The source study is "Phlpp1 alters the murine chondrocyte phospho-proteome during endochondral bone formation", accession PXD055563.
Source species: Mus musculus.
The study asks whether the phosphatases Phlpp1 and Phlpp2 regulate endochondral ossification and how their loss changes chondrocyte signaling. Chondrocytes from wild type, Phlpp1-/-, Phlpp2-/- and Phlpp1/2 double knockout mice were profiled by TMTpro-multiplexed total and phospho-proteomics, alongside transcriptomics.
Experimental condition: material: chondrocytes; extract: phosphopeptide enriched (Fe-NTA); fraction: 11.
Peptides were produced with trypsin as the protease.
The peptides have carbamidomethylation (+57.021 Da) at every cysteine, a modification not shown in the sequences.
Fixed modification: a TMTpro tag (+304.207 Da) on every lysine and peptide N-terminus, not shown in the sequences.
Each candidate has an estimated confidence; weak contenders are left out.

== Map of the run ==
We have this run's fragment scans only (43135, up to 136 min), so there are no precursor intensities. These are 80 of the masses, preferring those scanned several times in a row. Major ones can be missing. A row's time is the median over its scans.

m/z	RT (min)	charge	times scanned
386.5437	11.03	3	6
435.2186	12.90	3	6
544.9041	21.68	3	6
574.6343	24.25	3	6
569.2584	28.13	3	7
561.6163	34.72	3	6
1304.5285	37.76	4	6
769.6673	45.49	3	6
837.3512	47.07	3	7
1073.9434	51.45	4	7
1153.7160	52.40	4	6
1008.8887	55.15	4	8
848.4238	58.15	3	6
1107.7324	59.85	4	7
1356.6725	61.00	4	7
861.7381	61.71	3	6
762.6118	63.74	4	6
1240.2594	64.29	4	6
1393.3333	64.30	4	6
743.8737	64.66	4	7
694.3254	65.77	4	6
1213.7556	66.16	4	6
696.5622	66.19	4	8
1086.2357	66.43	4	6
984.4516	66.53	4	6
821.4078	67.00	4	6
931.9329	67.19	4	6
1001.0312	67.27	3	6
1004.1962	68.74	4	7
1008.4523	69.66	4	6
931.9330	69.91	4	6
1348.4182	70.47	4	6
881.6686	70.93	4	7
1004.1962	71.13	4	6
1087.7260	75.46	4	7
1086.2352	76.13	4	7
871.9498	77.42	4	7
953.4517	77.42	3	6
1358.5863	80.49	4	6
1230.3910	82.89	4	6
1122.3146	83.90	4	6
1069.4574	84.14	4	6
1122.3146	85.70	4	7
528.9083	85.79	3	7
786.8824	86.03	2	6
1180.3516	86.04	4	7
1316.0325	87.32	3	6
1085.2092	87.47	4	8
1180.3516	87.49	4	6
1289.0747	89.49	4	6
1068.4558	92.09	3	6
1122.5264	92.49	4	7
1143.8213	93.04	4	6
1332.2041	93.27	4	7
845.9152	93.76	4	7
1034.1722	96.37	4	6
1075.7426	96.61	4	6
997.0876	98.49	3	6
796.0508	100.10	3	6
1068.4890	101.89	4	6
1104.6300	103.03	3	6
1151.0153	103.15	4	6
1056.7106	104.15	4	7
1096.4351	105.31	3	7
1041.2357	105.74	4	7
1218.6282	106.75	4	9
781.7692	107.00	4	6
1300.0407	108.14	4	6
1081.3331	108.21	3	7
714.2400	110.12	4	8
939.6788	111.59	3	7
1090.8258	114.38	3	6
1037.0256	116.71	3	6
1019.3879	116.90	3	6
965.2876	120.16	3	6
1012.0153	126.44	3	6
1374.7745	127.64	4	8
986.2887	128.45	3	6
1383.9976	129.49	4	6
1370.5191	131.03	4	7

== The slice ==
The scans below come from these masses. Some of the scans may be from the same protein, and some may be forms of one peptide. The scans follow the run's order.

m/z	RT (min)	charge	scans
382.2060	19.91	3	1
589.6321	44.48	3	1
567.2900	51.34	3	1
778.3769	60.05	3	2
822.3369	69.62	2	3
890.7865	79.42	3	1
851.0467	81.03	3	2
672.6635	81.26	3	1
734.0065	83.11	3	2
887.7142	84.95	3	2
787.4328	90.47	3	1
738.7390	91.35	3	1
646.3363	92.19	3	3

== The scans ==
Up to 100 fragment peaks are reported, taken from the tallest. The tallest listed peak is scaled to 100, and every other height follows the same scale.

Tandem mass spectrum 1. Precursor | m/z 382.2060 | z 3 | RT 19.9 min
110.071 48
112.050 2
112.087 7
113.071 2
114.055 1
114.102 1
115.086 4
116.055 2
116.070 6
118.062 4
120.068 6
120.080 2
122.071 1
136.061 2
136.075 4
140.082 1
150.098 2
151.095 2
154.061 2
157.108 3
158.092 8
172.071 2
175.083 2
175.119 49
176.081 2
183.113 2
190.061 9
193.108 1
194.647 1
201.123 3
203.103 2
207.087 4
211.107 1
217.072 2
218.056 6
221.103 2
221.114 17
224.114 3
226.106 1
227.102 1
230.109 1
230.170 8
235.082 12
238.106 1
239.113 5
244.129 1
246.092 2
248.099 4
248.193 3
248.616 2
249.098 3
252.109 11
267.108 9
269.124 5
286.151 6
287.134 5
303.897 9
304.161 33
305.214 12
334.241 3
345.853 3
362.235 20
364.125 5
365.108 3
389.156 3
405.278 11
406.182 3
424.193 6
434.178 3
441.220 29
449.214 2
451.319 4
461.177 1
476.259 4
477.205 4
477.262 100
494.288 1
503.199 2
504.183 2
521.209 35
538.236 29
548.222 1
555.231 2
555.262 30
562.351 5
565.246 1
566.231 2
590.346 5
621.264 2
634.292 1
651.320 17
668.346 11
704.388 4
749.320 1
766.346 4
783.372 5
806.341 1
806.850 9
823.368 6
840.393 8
Match: GDINHER, probability 0.99
Interpreted peaks: b_2 = 477.26 | y_1 = 175.12 | imm(H) = 110.07 | y_2 = 304.16 | y_4 = 555.26 | y_3 = 441.22 | y_4-17 = 538.24 | b_1 = 362.24 | y_3^2 = 221.11 | y_5-17 = 651.32 | whole tag = 305.21 | int. NH = 252.11 | y_5 = 668.35 | int. HE = 267.11 | y_1-17 = 158.09 | imm(R-17) = 112.09 | y_2-18 = 286.15 | y_3-17 = 424.19 | y_6 = 783.37 | y_2-17 = 287.13 | b_3 = 590.35 | a_3 = 562.35 | int. HE-28 = 239.11 | y_6-17 = 766.35 | b_4 = 704.39 | int. HE-18 = 249.10 | a_1 = 334.24 | y_1-18 = 157.11 | int. NH-28 = 224.11

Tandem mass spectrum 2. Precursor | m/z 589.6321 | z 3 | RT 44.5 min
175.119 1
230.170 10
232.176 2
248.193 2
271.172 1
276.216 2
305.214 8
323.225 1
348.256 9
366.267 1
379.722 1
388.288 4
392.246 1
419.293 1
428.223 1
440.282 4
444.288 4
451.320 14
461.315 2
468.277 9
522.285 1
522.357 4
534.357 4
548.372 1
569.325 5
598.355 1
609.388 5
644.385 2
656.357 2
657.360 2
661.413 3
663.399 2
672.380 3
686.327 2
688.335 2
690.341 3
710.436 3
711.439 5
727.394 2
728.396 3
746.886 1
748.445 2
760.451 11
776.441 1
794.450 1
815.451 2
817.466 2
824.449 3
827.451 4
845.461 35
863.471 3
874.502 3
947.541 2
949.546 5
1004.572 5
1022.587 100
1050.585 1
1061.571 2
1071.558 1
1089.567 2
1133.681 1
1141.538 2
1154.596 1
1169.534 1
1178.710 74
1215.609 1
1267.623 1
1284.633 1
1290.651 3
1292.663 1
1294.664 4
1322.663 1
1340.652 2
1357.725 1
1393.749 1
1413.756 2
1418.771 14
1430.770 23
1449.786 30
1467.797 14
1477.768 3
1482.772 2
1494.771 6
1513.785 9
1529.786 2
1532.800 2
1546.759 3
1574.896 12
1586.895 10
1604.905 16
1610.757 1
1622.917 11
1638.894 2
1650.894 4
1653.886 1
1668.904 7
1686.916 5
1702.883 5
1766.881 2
Match: RPMSS[Phospho]PEM[Oxidation]K, probability 0.80; else RPMS[Phospho]SPEM[Oxidation]K, probability 0.10
Interpreted peaks (best match): b_5-98 = 845.46 | y_1 = 451.32 | y_4-64 = 760.45 | whole tag = 305.21 | y_2-64 = 534.36 | b_3-17 = 672.38 | y_4 = 824.45 | a_3 = 661.41 | a_4 = 748.45 | b_1 = 461.32 | prec = 1766.88 | y_3 = 727.39 | a_7 = 1141.54 | y_3-64 = 663.40 | b_2-17^2 = 271.17 | b_4 = 776.44 | b_7 = 1169.53 | b_7-98 = 1071.56 | b_4-18^2 = 379.72 | y_2 = 598.36

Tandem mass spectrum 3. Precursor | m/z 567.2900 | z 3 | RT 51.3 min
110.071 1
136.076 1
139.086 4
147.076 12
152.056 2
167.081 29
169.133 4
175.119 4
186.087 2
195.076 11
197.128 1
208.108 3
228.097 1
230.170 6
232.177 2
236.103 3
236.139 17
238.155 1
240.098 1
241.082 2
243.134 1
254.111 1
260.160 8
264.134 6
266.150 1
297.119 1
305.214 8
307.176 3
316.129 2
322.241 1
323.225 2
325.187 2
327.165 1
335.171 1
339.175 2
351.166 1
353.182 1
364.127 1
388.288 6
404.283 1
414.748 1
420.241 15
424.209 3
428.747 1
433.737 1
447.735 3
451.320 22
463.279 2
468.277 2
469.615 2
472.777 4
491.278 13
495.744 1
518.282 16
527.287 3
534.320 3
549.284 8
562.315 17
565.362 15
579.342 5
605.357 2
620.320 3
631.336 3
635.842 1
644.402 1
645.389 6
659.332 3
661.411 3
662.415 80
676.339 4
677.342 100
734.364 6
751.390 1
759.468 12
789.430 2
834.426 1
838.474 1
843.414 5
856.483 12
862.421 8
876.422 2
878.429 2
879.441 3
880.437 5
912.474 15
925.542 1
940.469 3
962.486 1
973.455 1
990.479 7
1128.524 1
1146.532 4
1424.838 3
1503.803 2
Match: DAADPS[Phospho]PPNK, probability 0.99
Interpreted peaks: b_4 = 677.34 | y_3 = 662.42 | y_1 = 451.32 | b_3 = 562.32 | y_2 = 565.36 | b_1 = 420.24 | b_2 = 491.28 | y_4 = 759.47 | whole tag = 305.21 | y_3-17 = 645.39 | b_6-98 = 843.41 | a_3 = 534.32 | b_7-98 = 940.47 | b_4-18 = 659.33 | a_2 = 463.28 | y_5-98^2 = 414.75 | y_3-18 = 644.40 | y_6-98 = 925.54

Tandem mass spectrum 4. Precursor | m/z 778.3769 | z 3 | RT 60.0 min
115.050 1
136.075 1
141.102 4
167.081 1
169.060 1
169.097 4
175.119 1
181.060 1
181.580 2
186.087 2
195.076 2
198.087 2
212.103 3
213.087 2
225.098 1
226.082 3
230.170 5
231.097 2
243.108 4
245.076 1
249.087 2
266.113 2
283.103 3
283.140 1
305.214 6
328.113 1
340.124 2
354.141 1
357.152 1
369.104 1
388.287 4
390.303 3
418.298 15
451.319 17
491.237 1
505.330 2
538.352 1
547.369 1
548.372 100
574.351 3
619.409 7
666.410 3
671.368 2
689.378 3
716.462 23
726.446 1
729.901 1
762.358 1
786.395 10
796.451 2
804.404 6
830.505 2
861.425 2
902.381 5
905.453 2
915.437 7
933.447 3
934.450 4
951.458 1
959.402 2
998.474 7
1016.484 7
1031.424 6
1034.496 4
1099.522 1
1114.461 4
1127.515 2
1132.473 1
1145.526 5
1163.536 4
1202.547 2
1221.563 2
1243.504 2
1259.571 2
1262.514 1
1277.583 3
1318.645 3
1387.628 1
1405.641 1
Match: LSS[Phospho]DDETEGGQNPAPK, probability 0.98
Interpreted peaks: y_2 = 548.37 | y_4 = 716.46 | y_1 = 451.32 | b_1 = 418.30 | y_3 = 619.41 | whole tag = 305.21 | b_6 = 1031.42 | b_5-98 = 804.40 | b_5 = 902.38 | b_7-18 = 1114.46 | int. PA-28 = 141.10 | int. QN = 243.11 | b_7-98 = 1034.50 | b_8-98 = 1163.54 | int. PA = 169.10 | b_6-98 = 933.45 | a_1 = 390.30 | int. NP = 212.10 | b_10-98 = 1277.58 | b_3-98 = 574.35 | b_4-98 = 689.38 | b_2 = 505.33 | int. GQ = 186.09 | int. ET = 231.10 | y_5 = 830.51 | int. ET-18 = 213.09 | b_8-18 = 1243.50 | b_11-98 = 1405.64 | b_7 = 1132.47 | int. NPA = 283.14 | int. GG = 115.05 | int. DE = 245.08 | int. GGQN = 357.15

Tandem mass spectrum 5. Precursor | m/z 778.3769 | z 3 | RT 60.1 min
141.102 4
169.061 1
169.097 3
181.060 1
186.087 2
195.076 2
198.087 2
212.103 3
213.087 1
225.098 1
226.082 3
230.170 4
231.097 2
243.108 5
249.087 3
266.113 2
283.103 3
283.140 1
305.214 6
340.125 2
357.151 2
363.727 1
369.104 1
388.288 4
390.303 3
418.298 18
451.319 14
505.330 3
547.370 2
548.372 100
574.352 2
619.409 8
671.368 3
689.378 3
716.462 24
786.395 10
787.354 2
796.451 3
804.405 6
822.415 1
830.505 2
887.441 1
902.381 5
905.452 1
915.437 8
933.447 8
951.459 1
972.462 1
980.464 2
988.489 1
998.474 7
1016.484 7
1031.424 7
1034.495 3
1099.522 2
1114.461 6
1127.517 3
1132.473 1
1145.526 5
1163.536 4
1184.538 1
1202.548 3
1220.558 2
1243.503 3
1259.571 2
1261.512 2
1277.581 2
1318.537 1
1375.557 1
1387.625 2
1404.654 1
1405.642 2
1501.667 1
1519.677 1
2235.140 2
The same precursor as scan 4 and at about the same time. Shared peaks include that scan's b_5, b_6, b_7, y_1, y_2, y_3, y_4 and y_5.
Match: LSS[Phospho]DDETEGGQNPAPK, probability 0.95
Interpreted peaks: y_2 = 548.37 | y_4 = 716.46 | b_1 = 418.30 | y_1 = 451.32 | y_3 = 619.41 | b_6-98 = 933.45 | b_6 = 1031.42 | whole tag = 305.21 | b_7-18 = 1114.46 | b_5-98 = 804.41 | b_5 = 902.38 | int. QN = 243.11 | int. PA-28 = 141.10 | b_8-98 = 1163.54 | int. PA = 169.10 | b_7-98 = 1034.50 | a_1 = 390.30 | b_4-98 = 689.38 | int. NP = 212.10 | b_8-18 = 1243.50 | b_2 = 505.33 | int. ET = 231.10 | b_9-98 = 1220.56 | int. GQ = 186.09 | b_3-98 = 574.35 | b_8 = 1261.51 | b_10-98 = 1277.58 | y_5 = 830.51 | b_11-98 = 1405.64 | b_4 = 787.35 | int. GGQN = 357.15 | b_7 = 1132.47 | b_9 = 1318.54 | int. ET-18 = 213.09 | int. NPA = 283.14 | b_12-98 = 1519.68 | b_10 = 1375.56

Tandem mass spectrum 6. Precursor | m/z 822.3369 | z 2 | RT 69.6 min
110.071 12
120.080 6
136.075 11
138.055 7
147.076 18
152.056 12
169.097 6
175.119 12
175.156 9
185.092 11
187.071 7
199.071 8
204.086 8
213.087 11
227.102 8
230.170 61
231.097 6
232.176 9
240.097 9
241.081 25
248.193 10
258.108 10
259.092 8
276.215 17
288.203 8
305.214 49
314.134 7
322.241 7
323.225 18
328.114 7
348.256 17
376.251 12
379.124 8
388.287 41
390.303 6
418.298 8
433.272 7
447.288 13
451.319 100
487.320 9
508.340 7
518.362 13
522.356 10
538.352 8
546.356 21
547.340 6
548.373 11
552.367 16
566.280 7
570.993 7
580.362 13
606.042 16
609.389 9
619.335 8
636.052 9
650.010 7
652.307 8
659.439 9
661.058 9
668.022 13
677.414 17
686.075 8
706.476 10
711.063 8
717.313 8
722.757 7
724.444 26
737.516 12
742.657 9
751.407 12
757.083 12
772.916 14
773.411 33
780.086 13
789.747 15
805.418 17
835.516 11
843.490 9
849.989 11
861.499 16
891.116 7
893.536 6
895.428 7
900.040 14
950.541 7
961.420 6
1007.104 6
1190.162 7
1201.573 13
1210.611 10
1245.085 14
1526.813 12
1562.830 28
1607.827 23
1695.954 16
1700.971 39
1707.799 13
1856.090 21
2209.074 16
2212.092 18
Match: unknown

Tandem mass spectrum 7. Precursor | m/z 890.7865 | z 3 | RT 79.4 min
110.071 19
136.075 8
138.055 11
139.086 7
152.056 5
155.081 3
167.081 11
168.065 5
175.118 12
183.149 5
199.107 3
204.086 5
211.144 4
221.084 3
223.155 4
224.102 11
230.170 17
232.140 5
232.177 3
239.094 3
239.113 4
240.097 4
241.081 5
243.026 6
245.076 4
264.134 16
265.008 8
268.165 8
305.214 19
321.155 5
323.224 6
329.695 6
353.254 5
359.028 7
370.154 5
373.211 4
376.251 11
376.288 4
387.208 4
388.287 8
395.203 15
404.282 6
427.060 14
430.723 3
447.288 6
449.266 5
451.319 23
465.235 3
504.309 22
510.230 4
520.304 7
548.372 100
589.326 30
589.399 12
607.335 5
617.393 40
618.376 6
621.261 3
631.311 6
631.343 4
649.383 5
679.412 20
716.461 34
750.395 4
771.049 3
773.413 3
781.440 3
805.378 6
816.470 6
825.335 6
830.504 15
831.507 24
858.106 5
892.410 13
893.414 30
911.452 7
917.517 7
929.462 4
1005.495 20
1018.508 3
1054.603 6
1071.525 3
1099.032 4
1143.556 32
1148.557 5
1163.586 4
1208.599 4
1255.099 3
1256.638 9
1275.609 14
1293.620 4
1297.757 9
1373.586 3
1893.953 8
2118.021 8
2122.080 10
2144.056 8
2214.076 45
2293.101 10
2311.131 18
Match: GSASPS[Phospho]SSAEQPLGITHMPK, probability 0.65; else GSAS[Phospho]PSSSAEQPLGITHMPK, probability 0.15; else GSASPSS[Phospho]SAEQPLGITHMPK, probability 0.15
Interpreted peaks (best match): y_2 = 548.37 | b_4-18 = 589.33 | y_1 = 451.32 | y_3 = 679.41 | whole tag = 305.21 | imm(H) = 110.07 | b_11-98 = 1275.61 | y_9 = 1297.76 | int. PLG = 268.17 | b_17-98 = 1893.95 | y_5 = 917.52 | b_3 = 520.30 | y_4 = 816.47 | y_9^2 = 649.38 | b_4 = 607.34 | b_2 = 449.27 | int. THM = 370.15 | b_6-98 = 773.41 | b_11 = 1373.59 | b_9-98 = 1018.51

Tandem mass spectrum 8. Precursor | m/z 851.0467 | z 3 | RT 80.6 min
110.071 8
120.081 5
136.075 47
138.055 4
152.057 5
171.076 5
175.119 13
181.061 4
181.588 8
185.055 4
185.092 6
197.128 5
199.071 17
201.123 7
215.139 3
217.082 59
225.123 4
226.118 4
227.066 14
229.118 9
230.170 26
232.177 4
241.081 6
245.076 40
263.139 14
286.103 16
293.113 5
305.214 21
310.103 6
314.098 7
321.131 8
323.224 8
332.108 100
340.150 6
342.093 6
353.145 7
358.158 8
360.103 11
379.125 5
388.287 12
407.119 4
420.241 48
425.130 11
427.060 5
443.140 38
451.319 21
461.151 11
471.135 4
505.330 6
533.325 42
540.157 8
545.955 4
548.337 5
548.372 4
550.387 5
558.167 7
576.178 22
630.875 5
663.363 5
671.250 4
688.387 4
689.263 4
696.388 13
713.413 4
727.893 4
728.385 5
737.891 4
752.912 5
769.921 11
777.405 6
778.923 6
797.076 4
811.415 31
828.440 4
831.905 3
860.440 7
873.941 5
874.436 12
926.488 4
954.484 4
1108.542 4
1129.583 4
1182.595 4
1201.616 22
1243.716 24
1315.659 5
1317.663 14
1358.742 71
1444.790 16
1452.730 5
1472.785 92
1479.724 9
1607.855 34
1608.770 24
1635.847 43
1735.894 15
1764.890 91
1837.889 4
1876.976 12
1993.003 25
Match: DIYDKDNYELDEDT[Phospho]D, probability 0.99
Interpreted peaks: y_3-98 = 332.11 | b_7 = 1472.79 | b_9 = 1764.89 | b_6 = 1358.74 | y_2-98 = 217.08 | b_1 = 420.24 | imm(Y) = 136.08 | b_8 = 1635.85 | b_2 = 533.33 | int. DE = 245.08 | a_8 = 1607.86 | b_4 = 811.42 | b_11 = 1993.00 | b_5 = 1243.72 | y_5-98 = 576.18 | whole tag = 305.21 | a_7 = 1444.79 | int. DE-18 = 227.07 | b_3 = 696.39 | b_9-17^2 = 874.44 | int. DED = 360.10 | y_4-98 = 461.15 | int. LD = 229.12 | int. ELD = 358.16 | int. LD-28 = 201.12 | int. DKDN = 777.41 | a_2 = 505.33 | int. DED-18 = 342.09 | int. ELD-18 = 340.15 | b_7-17^2 = 728.39 | int. YE = 293.11 | int. DK = 548.34 | b_9-18^2 = 873.94 | int. DKD = 663.36 | y_6-98 = 689.26 | b_7-18^2 = 727.89

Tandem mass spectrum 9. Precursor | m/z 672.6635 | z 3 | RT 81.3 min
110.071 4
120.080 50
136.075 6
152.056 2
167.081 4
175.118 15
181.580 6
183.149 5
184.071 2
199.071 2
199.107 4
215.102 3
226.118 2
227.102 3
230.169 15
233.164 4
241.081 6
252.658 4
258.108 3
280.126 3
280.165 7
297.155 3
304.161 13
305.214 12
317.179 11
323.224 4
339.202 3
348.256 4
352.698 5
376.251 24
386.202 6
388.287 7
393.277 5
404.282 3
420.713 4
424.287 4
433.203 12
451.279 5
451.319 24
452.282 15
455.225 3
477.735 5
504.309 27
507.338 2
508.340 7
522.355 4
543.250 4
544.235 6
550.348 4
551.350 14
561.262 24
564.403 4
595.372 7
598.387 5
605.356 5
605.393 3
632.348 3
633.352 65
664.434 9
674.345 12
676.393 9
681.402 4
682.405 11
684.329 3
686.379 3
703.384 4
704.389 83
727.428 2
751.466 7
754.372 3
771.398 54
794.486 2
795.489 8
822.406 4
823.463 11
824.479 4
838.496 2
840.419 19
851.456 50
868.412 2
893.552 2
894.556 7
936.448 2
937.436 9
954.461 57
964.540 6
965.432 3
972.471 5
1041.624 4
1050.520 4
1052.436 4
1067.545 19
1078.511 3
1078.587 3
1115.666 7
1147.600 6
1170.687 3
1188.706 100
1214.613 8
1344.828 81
Match: AQEAFLNS[Phospho]PLQEER, probability 0.99
Interpreted peaks: b_4 = 704.39 | b_3 = 633.35 | y_8-98 = 954.46 | y_6 = 771.40 | imm(F) = 120.08 | b_5 = 851.46 | b_2 = 504.31 | b_1 = 376.25 | y_4 = 561.26 | y_9-98 = 1067.55 | y_7-98 = 840.42 | y_1 = 175.12 | y_2 = 304.16 | whole tag = 305.21 | y_3 = 433.20 | y_5 = 674.35 | a_5 = 823.46 | a_4 = 676.39 | y_10-98 = 1214.61 | b_6 = 964.54 | y_6^2 = 386.20 | b_8-98 = 1147.60 | y_4-17 = 544.24 | a_3 = 605.36 | y_8-98^2 = 477.74 | y_4-18 = 543.25 | a_1 = 348.26 | y_7-98^2 = 420.71 | y_8 = 1052.44 | int. QE = 258.11 | y_6-17 = 754.37 | int. PLQ = 339.20 | b_4-18 = 686.38 | b_7 = 1078.59
Likely co-fragmented peptide: FVLSSGK [z=2] - y_1 = 451.32 | y_2 = 508.34 | b_2 = 551.35 | y_3 = 595.37 | b_3 = 664.43 | y_4 = 682.41 | b_4 = 751.47 | y_5 = 795.49 | b_5 = 838.50 | y_6 = 894.56

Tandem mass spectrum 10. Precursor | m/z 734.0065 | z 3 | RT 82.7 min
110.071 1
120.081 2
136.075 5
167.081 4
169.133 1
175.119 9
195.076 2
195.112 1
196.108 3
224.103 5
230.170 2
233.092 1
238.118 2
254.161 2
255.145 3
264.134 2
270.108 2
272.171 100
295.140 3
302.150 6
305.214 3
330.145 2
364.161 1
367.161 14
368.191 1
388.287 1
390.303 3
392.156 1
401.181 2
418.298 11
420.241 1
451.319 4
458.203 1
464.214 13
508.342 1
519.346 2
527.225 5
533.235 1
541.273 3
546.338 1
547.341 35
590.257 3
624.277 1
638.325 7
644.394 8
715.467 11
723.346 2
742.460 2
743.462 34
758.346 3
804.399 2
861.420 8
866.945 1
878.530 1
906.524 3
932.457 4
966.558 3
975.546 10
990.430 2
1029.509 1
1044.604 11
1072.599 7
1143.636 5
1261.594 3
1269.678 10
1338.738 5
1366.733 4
Match: LEPVYS[Phospho]PAGS[Phospho]PPPGDPR, probability 0.99
Interpreted peaks: y_2 = 272.17 | b_2 = 547.34 | b_4 = 743.46 | int. PPGD = 367.16 | int. PPPGD = 464.21 | b_1 = 418.30 | a_4 = 715.47 | b_6-98 = 975.55 | y_1 = 175.12 | b_3 = 644.39 | y_9-98 = 861.42 | y_6 = 638.33 | b_7-98 = 1072.60 | b_8-98 = 1143.64 | imm(Y) = 136.08 | y_10-98 = 932.46 | whole tag = 305.21 | y_2-17 = 255.15 | y_5 = 541.27 | b_5 = 906.52 | a_1 = 390.30 | int. PGD = 270.11 | y_2-18 = 254.16 | y_8-98 = 804.40 | a_2 = 519.35 | int. PP = 195.11 | a_5 = 878.53 | y_11-98 = 1029.51 | y_7^2 = 368.19

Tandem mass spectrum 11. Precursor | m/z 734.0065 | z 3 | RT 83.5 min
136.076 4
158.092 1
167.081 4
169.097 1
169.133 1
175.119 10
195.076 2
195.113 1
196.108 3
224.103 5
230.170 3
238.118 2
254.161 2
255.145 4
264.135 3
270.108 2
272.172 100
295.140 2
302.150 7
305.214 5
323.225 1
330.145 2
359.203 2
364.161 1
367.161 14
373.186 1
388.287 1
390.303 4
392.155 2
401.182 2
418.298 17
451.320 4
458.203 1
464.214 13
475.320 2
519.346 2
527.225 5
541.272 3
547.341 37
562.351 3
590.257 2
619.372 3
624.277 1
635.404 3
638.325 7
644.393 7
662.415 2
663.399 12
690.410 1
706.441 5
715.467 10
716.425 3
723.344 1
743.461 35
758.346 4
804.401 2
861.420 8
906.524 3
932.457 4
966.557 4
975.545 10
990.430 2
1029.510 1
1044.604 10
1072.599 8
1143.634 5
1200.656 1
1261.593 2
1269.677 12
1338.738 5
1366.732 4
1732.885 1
Same precursor as scan 10. Recurring here: scan 10's b_2, b_3, b_4, b_5, y_1, y_2, y_5 and y_6.
Match: LEPVYS[Phospho]PAGS[Phospho]PPPGDPR, probability 0.99
Interpreted peaks: y_2 = 272.17 | b_2 = 547.34 | b_4 = 743.46 | b_1 = 418.30 | int. PPGD = 367.16 | int. PPPGD = 464.21 | b_6-98 = 975.55 | a_4 = 715.47 | y_1 = 175.12 | b_7-98 = 1072.60 | y_9-98 = 861.42 | b_3 = 644.39 | y_6 = 638.33 | b_8-98 = 1143.63 | whole tag = 305.21 | imm(Y) = 136.08 | y_2-17 = 255.15 | y_10-98 = 932.46 | a_1 = 390.30 | y_5 = 541.27 | b_5 = 906.52 | a_2 = 519.35 | int. PGD = 270.11 | y_2-18 = 254.16 | y_8-98 = 804.40 | b_9-98 = 1200.66 | int. PP = 195.11 | int. PA = 169.10 | y_11-98 = 1029.51 | y_1-17 = 158.09

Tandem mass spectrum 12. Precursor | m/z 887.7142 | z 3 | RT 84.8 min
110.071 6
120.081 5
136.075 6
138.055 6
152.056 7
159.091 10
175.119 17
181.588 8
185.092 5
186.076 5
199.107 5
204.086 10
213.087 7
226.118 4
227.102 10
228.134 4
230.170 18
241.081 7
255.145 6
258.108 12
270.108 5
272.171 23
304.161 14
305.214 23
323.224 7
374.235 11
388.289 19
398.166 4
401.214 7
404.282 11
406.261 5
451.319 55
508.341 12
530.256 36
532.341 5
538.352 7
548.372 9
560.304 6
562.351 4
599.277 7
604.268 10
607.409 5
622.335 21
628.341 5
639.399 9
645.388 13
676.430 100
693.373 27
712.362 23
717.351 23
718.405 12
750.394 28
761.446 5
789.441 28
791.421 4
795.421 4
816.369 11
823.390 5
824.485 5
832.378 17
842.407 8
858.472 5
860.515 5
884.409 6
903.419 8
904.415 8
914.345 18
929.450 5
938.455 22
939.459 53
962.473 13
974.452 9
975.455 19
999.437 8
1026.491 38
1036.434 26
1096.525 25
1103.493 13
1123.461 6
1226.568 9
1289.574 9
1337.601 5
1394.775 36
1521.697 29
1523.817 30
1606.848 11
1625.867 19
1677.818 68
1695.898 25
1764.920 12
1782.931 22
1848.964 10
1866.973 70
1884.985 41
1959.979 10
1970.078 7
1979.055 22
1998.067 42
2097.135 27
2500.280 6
Match: S[Phospho]PDDDLGSSNWEAADLGNEER, probability 0.90
Interpreted peaks: y_6 = 717.35 | whole tag = 305.21 | b_5 = 914.35 | y_7 = 832.38 | y_1 = 175.12 | y_2 = 304.16 | y_10 = 1103.49 | b_5-98 = 816.37 | y_5 = 604.27 | imm(W) = 159.09 | y_9 = 974.45 | y_11 = 1289.57 | y_8 M+1 = 904.42 | y_8 = 903.42 | b_6-98 = 929.45

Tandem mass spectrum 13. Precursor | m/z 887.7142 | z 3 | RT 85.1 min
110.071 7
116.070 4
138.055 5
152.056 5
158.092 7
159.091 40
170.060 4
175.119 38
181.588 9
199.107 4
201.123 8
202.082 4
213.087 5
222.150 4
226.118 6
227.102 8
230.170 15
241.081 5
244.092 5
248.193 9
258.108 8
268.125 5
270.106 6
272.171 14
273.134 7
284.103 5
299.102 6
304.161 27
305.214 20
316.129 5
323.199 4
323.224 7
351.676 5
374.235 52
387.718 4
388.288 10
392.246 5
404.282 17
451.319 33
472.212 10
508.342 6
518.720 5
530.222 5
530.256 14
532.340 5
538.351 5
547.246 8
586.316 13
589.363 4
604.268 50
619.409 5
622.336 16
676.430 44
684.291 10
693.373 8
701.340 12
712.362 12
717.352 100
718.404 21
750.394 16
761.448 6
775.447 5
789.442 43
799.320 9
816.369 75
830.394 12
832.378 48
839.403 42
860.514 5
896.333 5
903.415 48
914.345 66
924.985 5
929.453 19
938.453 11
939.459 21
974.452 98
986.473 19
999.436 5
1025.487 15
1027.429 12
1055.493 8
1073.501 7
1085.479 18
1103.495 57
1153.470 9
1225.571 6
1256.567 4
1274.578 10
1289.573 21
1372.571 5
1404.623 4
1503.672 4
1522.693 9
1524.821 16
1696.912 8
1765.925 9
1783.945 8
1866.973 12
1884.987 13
Same precursor as scan 12 and at about the same time. Recurring here: that scan's y_2, y_5, y_6, y_7, y_8, y_9, y_10 and y_11.
Match: S[Phospho]PDDDLGSSNWEAADLGNEER, probability 0.99
Interpreted peaks: y_6 = 717.35 | y_9 = 974.45 | b_5-98 = 816.37 | b_5 = 914.35 | y_10 = 1103.50 | y_5 = 604.27 | y_7 = 832.38 | y_8 = 903.42 | imm(W) = 159.09 | y_1 = 175.12 | y_2 = 304.16 | y_11 = 1289.57 | whole tag = 305.21 | b_7-98 = 986.47 | b_6-98 = 929.45 | y_10-18 = 1085.48 | b_3-98 = 586.32 | b_4-98 = 701.34 | b_6 = 1027.43 | b_3 = 684.29 | b_10-98 = 1274.58 | b_1 = 472.21 | b_8-18 = 1153.47 | b_4 = 799.32 | int. AAD = 258.11 | y_4 = 547.25 | y_1-17 = 158.09 | b_8-98 = 1073.50 | int. WE = 316.13 | y_4-17 = 530.22 | b_5-18 = 896.33 | int. PD = 213.09 | a_6 = 999.44 | int. NE = 244.09 | int. SN = 202.08

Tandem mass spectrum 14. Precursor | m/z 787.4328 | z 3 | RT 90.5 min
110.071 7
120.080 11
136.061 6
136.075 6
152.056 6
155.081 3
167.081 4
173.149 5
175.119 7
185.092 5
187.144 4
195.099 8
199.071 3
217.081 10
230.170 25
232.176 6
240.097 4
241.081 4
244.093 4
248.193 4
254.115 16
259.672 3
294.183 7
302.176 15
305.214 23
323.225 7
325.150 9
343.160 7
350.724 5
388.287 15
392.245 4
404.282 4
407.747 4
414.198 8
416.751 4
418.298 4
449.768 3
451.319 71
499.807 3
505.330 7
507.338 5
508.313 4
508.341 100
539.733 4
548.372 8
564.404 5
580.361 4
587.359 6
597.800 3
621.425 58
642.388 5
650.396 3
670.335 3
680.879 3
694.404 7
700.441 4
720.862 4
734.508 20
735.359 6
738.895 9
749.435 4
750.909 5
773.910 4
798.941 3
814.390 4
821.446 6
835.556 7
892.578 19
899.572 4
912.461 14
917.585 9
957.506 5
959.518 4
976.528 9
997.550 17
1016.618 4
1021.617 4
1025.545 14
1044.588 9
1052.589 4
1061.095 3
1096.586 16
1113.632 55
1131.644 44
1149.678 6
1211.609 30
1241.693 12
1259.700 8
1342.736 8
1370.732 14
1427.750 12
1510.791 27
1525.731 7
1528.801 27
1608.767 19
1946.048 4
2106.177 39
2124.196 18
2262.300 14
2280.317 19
Match: GRS[Phospho]LNIADQEGTLLGK, probability 0.99
Interpreted peaks: y_2 = 508.34 | y_1 = 451.32 | y_3 = 621.43 | b_8-98 = 1113.63 | b_8 = 1211.61 | b_12-98 = 1528.80 | whole tag = 305.21 | y_4 = 734.51 | b_12-18 = 1608.77 | y_6 = 892.58 | a_6 = 997.55 | b_7 = 1096.59 | b_10-98 = 1370.73 | b_5 = 912.46 | b_6 = 1025.55 | b_9-98 = 1241.69 | b_11-98 = 1427.75 | int. NIAD = 414.20 | b_11 = 1525.73 | b_3-98^2 = 294.18 | y_5 = 835.56 | b_3-98 = 587.36 | b_13-98^2 = 821.45 | y_8 = 1149.68 | b_4-98^2 = 350.72 | b_4-98 = 700.44 | y_7 = 1021.62 | b_5-98^2 = 407.75 | int. DQ = 244.09 | b_7-98^2 = 499.81 | b_9^2 = 670.34 | b_8-17^2 = 597.80 | b_2^2 = 259.67

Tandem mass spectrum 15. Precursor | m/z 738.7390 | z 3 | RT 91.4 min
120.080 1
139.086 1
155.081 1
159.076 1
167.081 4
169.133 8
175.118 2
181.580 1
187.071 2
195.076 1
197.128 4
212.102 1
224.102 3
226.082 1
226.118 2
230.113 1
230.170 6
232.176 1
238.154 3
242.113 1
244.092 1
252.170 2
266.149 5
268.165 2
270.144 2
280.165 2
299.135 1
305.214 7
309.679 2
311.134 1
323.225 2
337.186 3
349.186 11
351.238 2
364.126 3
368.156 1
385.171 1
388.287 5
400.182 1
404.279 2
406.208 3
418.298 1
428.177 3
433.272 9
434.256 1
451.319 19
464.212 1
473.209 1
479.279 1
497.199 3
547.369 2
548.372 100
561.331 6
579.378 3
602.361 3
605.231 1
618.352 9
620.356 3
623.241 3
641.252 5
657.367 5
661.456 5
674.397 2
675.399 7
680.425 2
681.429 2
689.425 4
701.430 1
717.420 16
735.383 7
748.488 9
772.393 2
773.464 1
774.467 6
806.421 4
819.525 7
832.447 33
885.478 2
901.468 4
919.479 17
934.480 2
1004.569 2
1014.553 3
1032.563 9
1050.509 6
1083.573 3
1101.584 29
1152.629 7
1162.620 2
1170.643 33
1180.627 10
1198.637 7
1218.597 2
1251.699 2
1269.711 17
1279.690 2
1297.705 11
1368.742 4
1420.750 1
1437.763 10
Match: QQGVDSLS[Phospho]PVASLPK, probability 0.99
Interpreted peaks: y_2 = 548.37 | b_5 = 832.45 | b_8-98 = 1101.58 | y_1 = 451.32 | b_6 = 919.48 | b_4 = 717.42 | b_10-98 = 1297.71 | y_4 = 748.49 | b_3 = 618.35 | b_1 = 433.27 | b_7 = 1032.56 | int. PV-28 = 169.13 | b_9-98 = 1198.64 | whole tag = 305.21 | y_5 = 819.53 | b_2 = 561.33 | y_3 = 661.46 | a_4 = 689.43 | int. PV = 197.13 | b_6-18 = 901.47 | b_11-98 = 1368.74 | b_7-18 = 1014.55 | int. S[Phospho]PV = 364.13 | int. PVA = 268.17 | a_7 = 1004.57 | int. AS = 159.08 | int. QGVD = 400.18
Likely co-fragmented peptide: SVEDAQDVSLALTQK [z=3] - y_2 = 579.38 | b_3 = 620.36 | y_3 = 680.43 | b_4 = 735.38 | b_5 = 806.42 | b_6 = 934.48

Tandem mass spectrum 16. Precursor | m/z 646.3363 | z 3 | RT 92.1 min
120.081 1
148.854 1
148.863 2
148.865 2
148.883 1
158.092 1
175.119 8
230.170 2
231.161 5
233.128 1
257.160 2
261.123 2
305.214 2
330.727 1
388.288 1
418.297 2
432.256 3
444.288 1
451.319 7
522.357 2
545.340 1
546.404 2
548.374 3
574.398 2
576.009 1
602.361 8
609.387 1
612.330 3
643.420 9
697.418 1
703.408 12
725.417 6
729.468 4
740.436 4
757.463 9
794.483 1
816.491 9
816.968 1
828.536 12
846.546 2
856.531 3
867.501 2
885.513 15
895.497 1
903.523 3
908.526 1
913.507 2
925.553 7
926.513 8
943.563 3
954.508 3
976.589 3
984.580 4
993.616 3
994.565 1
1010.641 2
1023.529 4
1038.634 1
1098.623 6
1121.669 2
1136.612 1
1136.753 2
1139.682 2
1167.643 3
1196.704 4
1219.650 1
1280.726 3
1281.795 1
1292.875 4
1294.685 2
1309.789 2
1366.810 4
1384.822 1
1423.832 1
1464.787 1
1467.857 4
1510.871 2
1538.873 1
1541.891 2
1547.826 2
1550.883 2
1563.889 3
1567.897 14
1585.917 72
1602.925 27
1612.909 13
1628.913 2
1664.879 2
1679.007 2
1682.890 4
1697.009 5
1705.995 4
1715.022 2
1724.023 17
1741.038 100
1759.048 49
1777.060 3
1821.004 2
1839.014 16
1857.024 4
Match: RLS[Phospho]NVS[Phospho]LTGLGTVR, probability 0.99
Interpreted peaks: y_9-98 = 885.51 | y_7 = 703.41 | b_3-98 = 643.42 | y_8 = 816.49 | b_4-98 = 757.46 | y_1 = 175.12 | y_6 = 602.36 | a_5 = 926.51 | y_11-98 = 1098.62 | b_1^2 = 231.16 | y_10-98 = 984.58 | b_6-98 = 1023.53 | b_5 = 954.51 | y_4 = 432.26 | b_5-98 = 856.53 | whole tag = 305.21 | y_2-17 = 257.16 | a_2 = 546.40 | b_2 = 574.40 | b_9-98 = 1294.69 | y_5 = 545.34 | b_11-98 = 1464.79 | y_1-17 = 158.09 | b_7-98 = 1136.61

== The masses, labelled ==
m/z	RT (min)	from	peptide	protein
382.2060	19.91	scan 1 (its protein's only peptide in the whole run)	GDINHER	Atp1b1 (rests on one peptide)
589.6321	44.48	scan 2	RPMSS[Phospho]PEM[Oxidation]K (site uncertain)	Hcfc1
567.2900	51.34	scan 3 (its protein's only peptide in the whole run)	DAADPS[Phospho]PPNK	Wac (rests on one peptide)
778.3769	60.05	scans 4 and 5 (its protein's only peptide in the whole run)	LSS[Phospho]DDETEGGQNPAPK	Ercc5 (rests on one peptide)
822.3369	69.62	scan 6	unknown	-
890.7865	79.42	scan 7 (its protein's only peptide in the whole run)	GSASPS[Phospho]SSAEQPLGITHMPK (site uncertain)	Zfhx4 (rests on one peptide)
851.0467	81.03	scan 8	DIYDKDNYELDEDT[Phospho]D	Zmym2
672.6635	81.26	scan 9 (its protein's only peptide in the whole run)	AQEAFLNS[Phospho]PLQEER	Ncoa4 (rests on one peptide)
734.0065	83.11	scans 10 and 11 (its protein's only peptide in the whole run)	LEPVYS[Phospho]PAGS[Phospho]PPPGDPR	Rps6ka4 (rests on one peptide)
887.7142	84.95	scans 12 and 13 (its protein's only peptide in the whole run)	S[Phospho]PDDDLGSSNWEAADLGNEER	Smap (rests on one peptide)
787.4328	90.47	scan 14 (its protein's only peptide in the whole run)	GRS[Phospho]LNIADQEGTLLGK	Sugp2 (rests on one peptide)
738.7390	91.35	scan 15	QQGVDSLS[Phospho]PVASLPK	Zmym2 (or a close relative)
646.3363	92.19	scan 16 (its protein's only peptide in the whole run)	RLS[Phospho]NVS[Phospho]LTGLGTVR	Prkd1 (rests on one peptide)

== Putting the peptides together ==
- Scans 8 and 15: 2 peptides of Zinc finger MYM-type protein 2 (Zmym2, Q9CU65). These scans cover residues 298-312 and 1362-1376 of its 1376 residues. 1 of the peptides could also come from a close relative.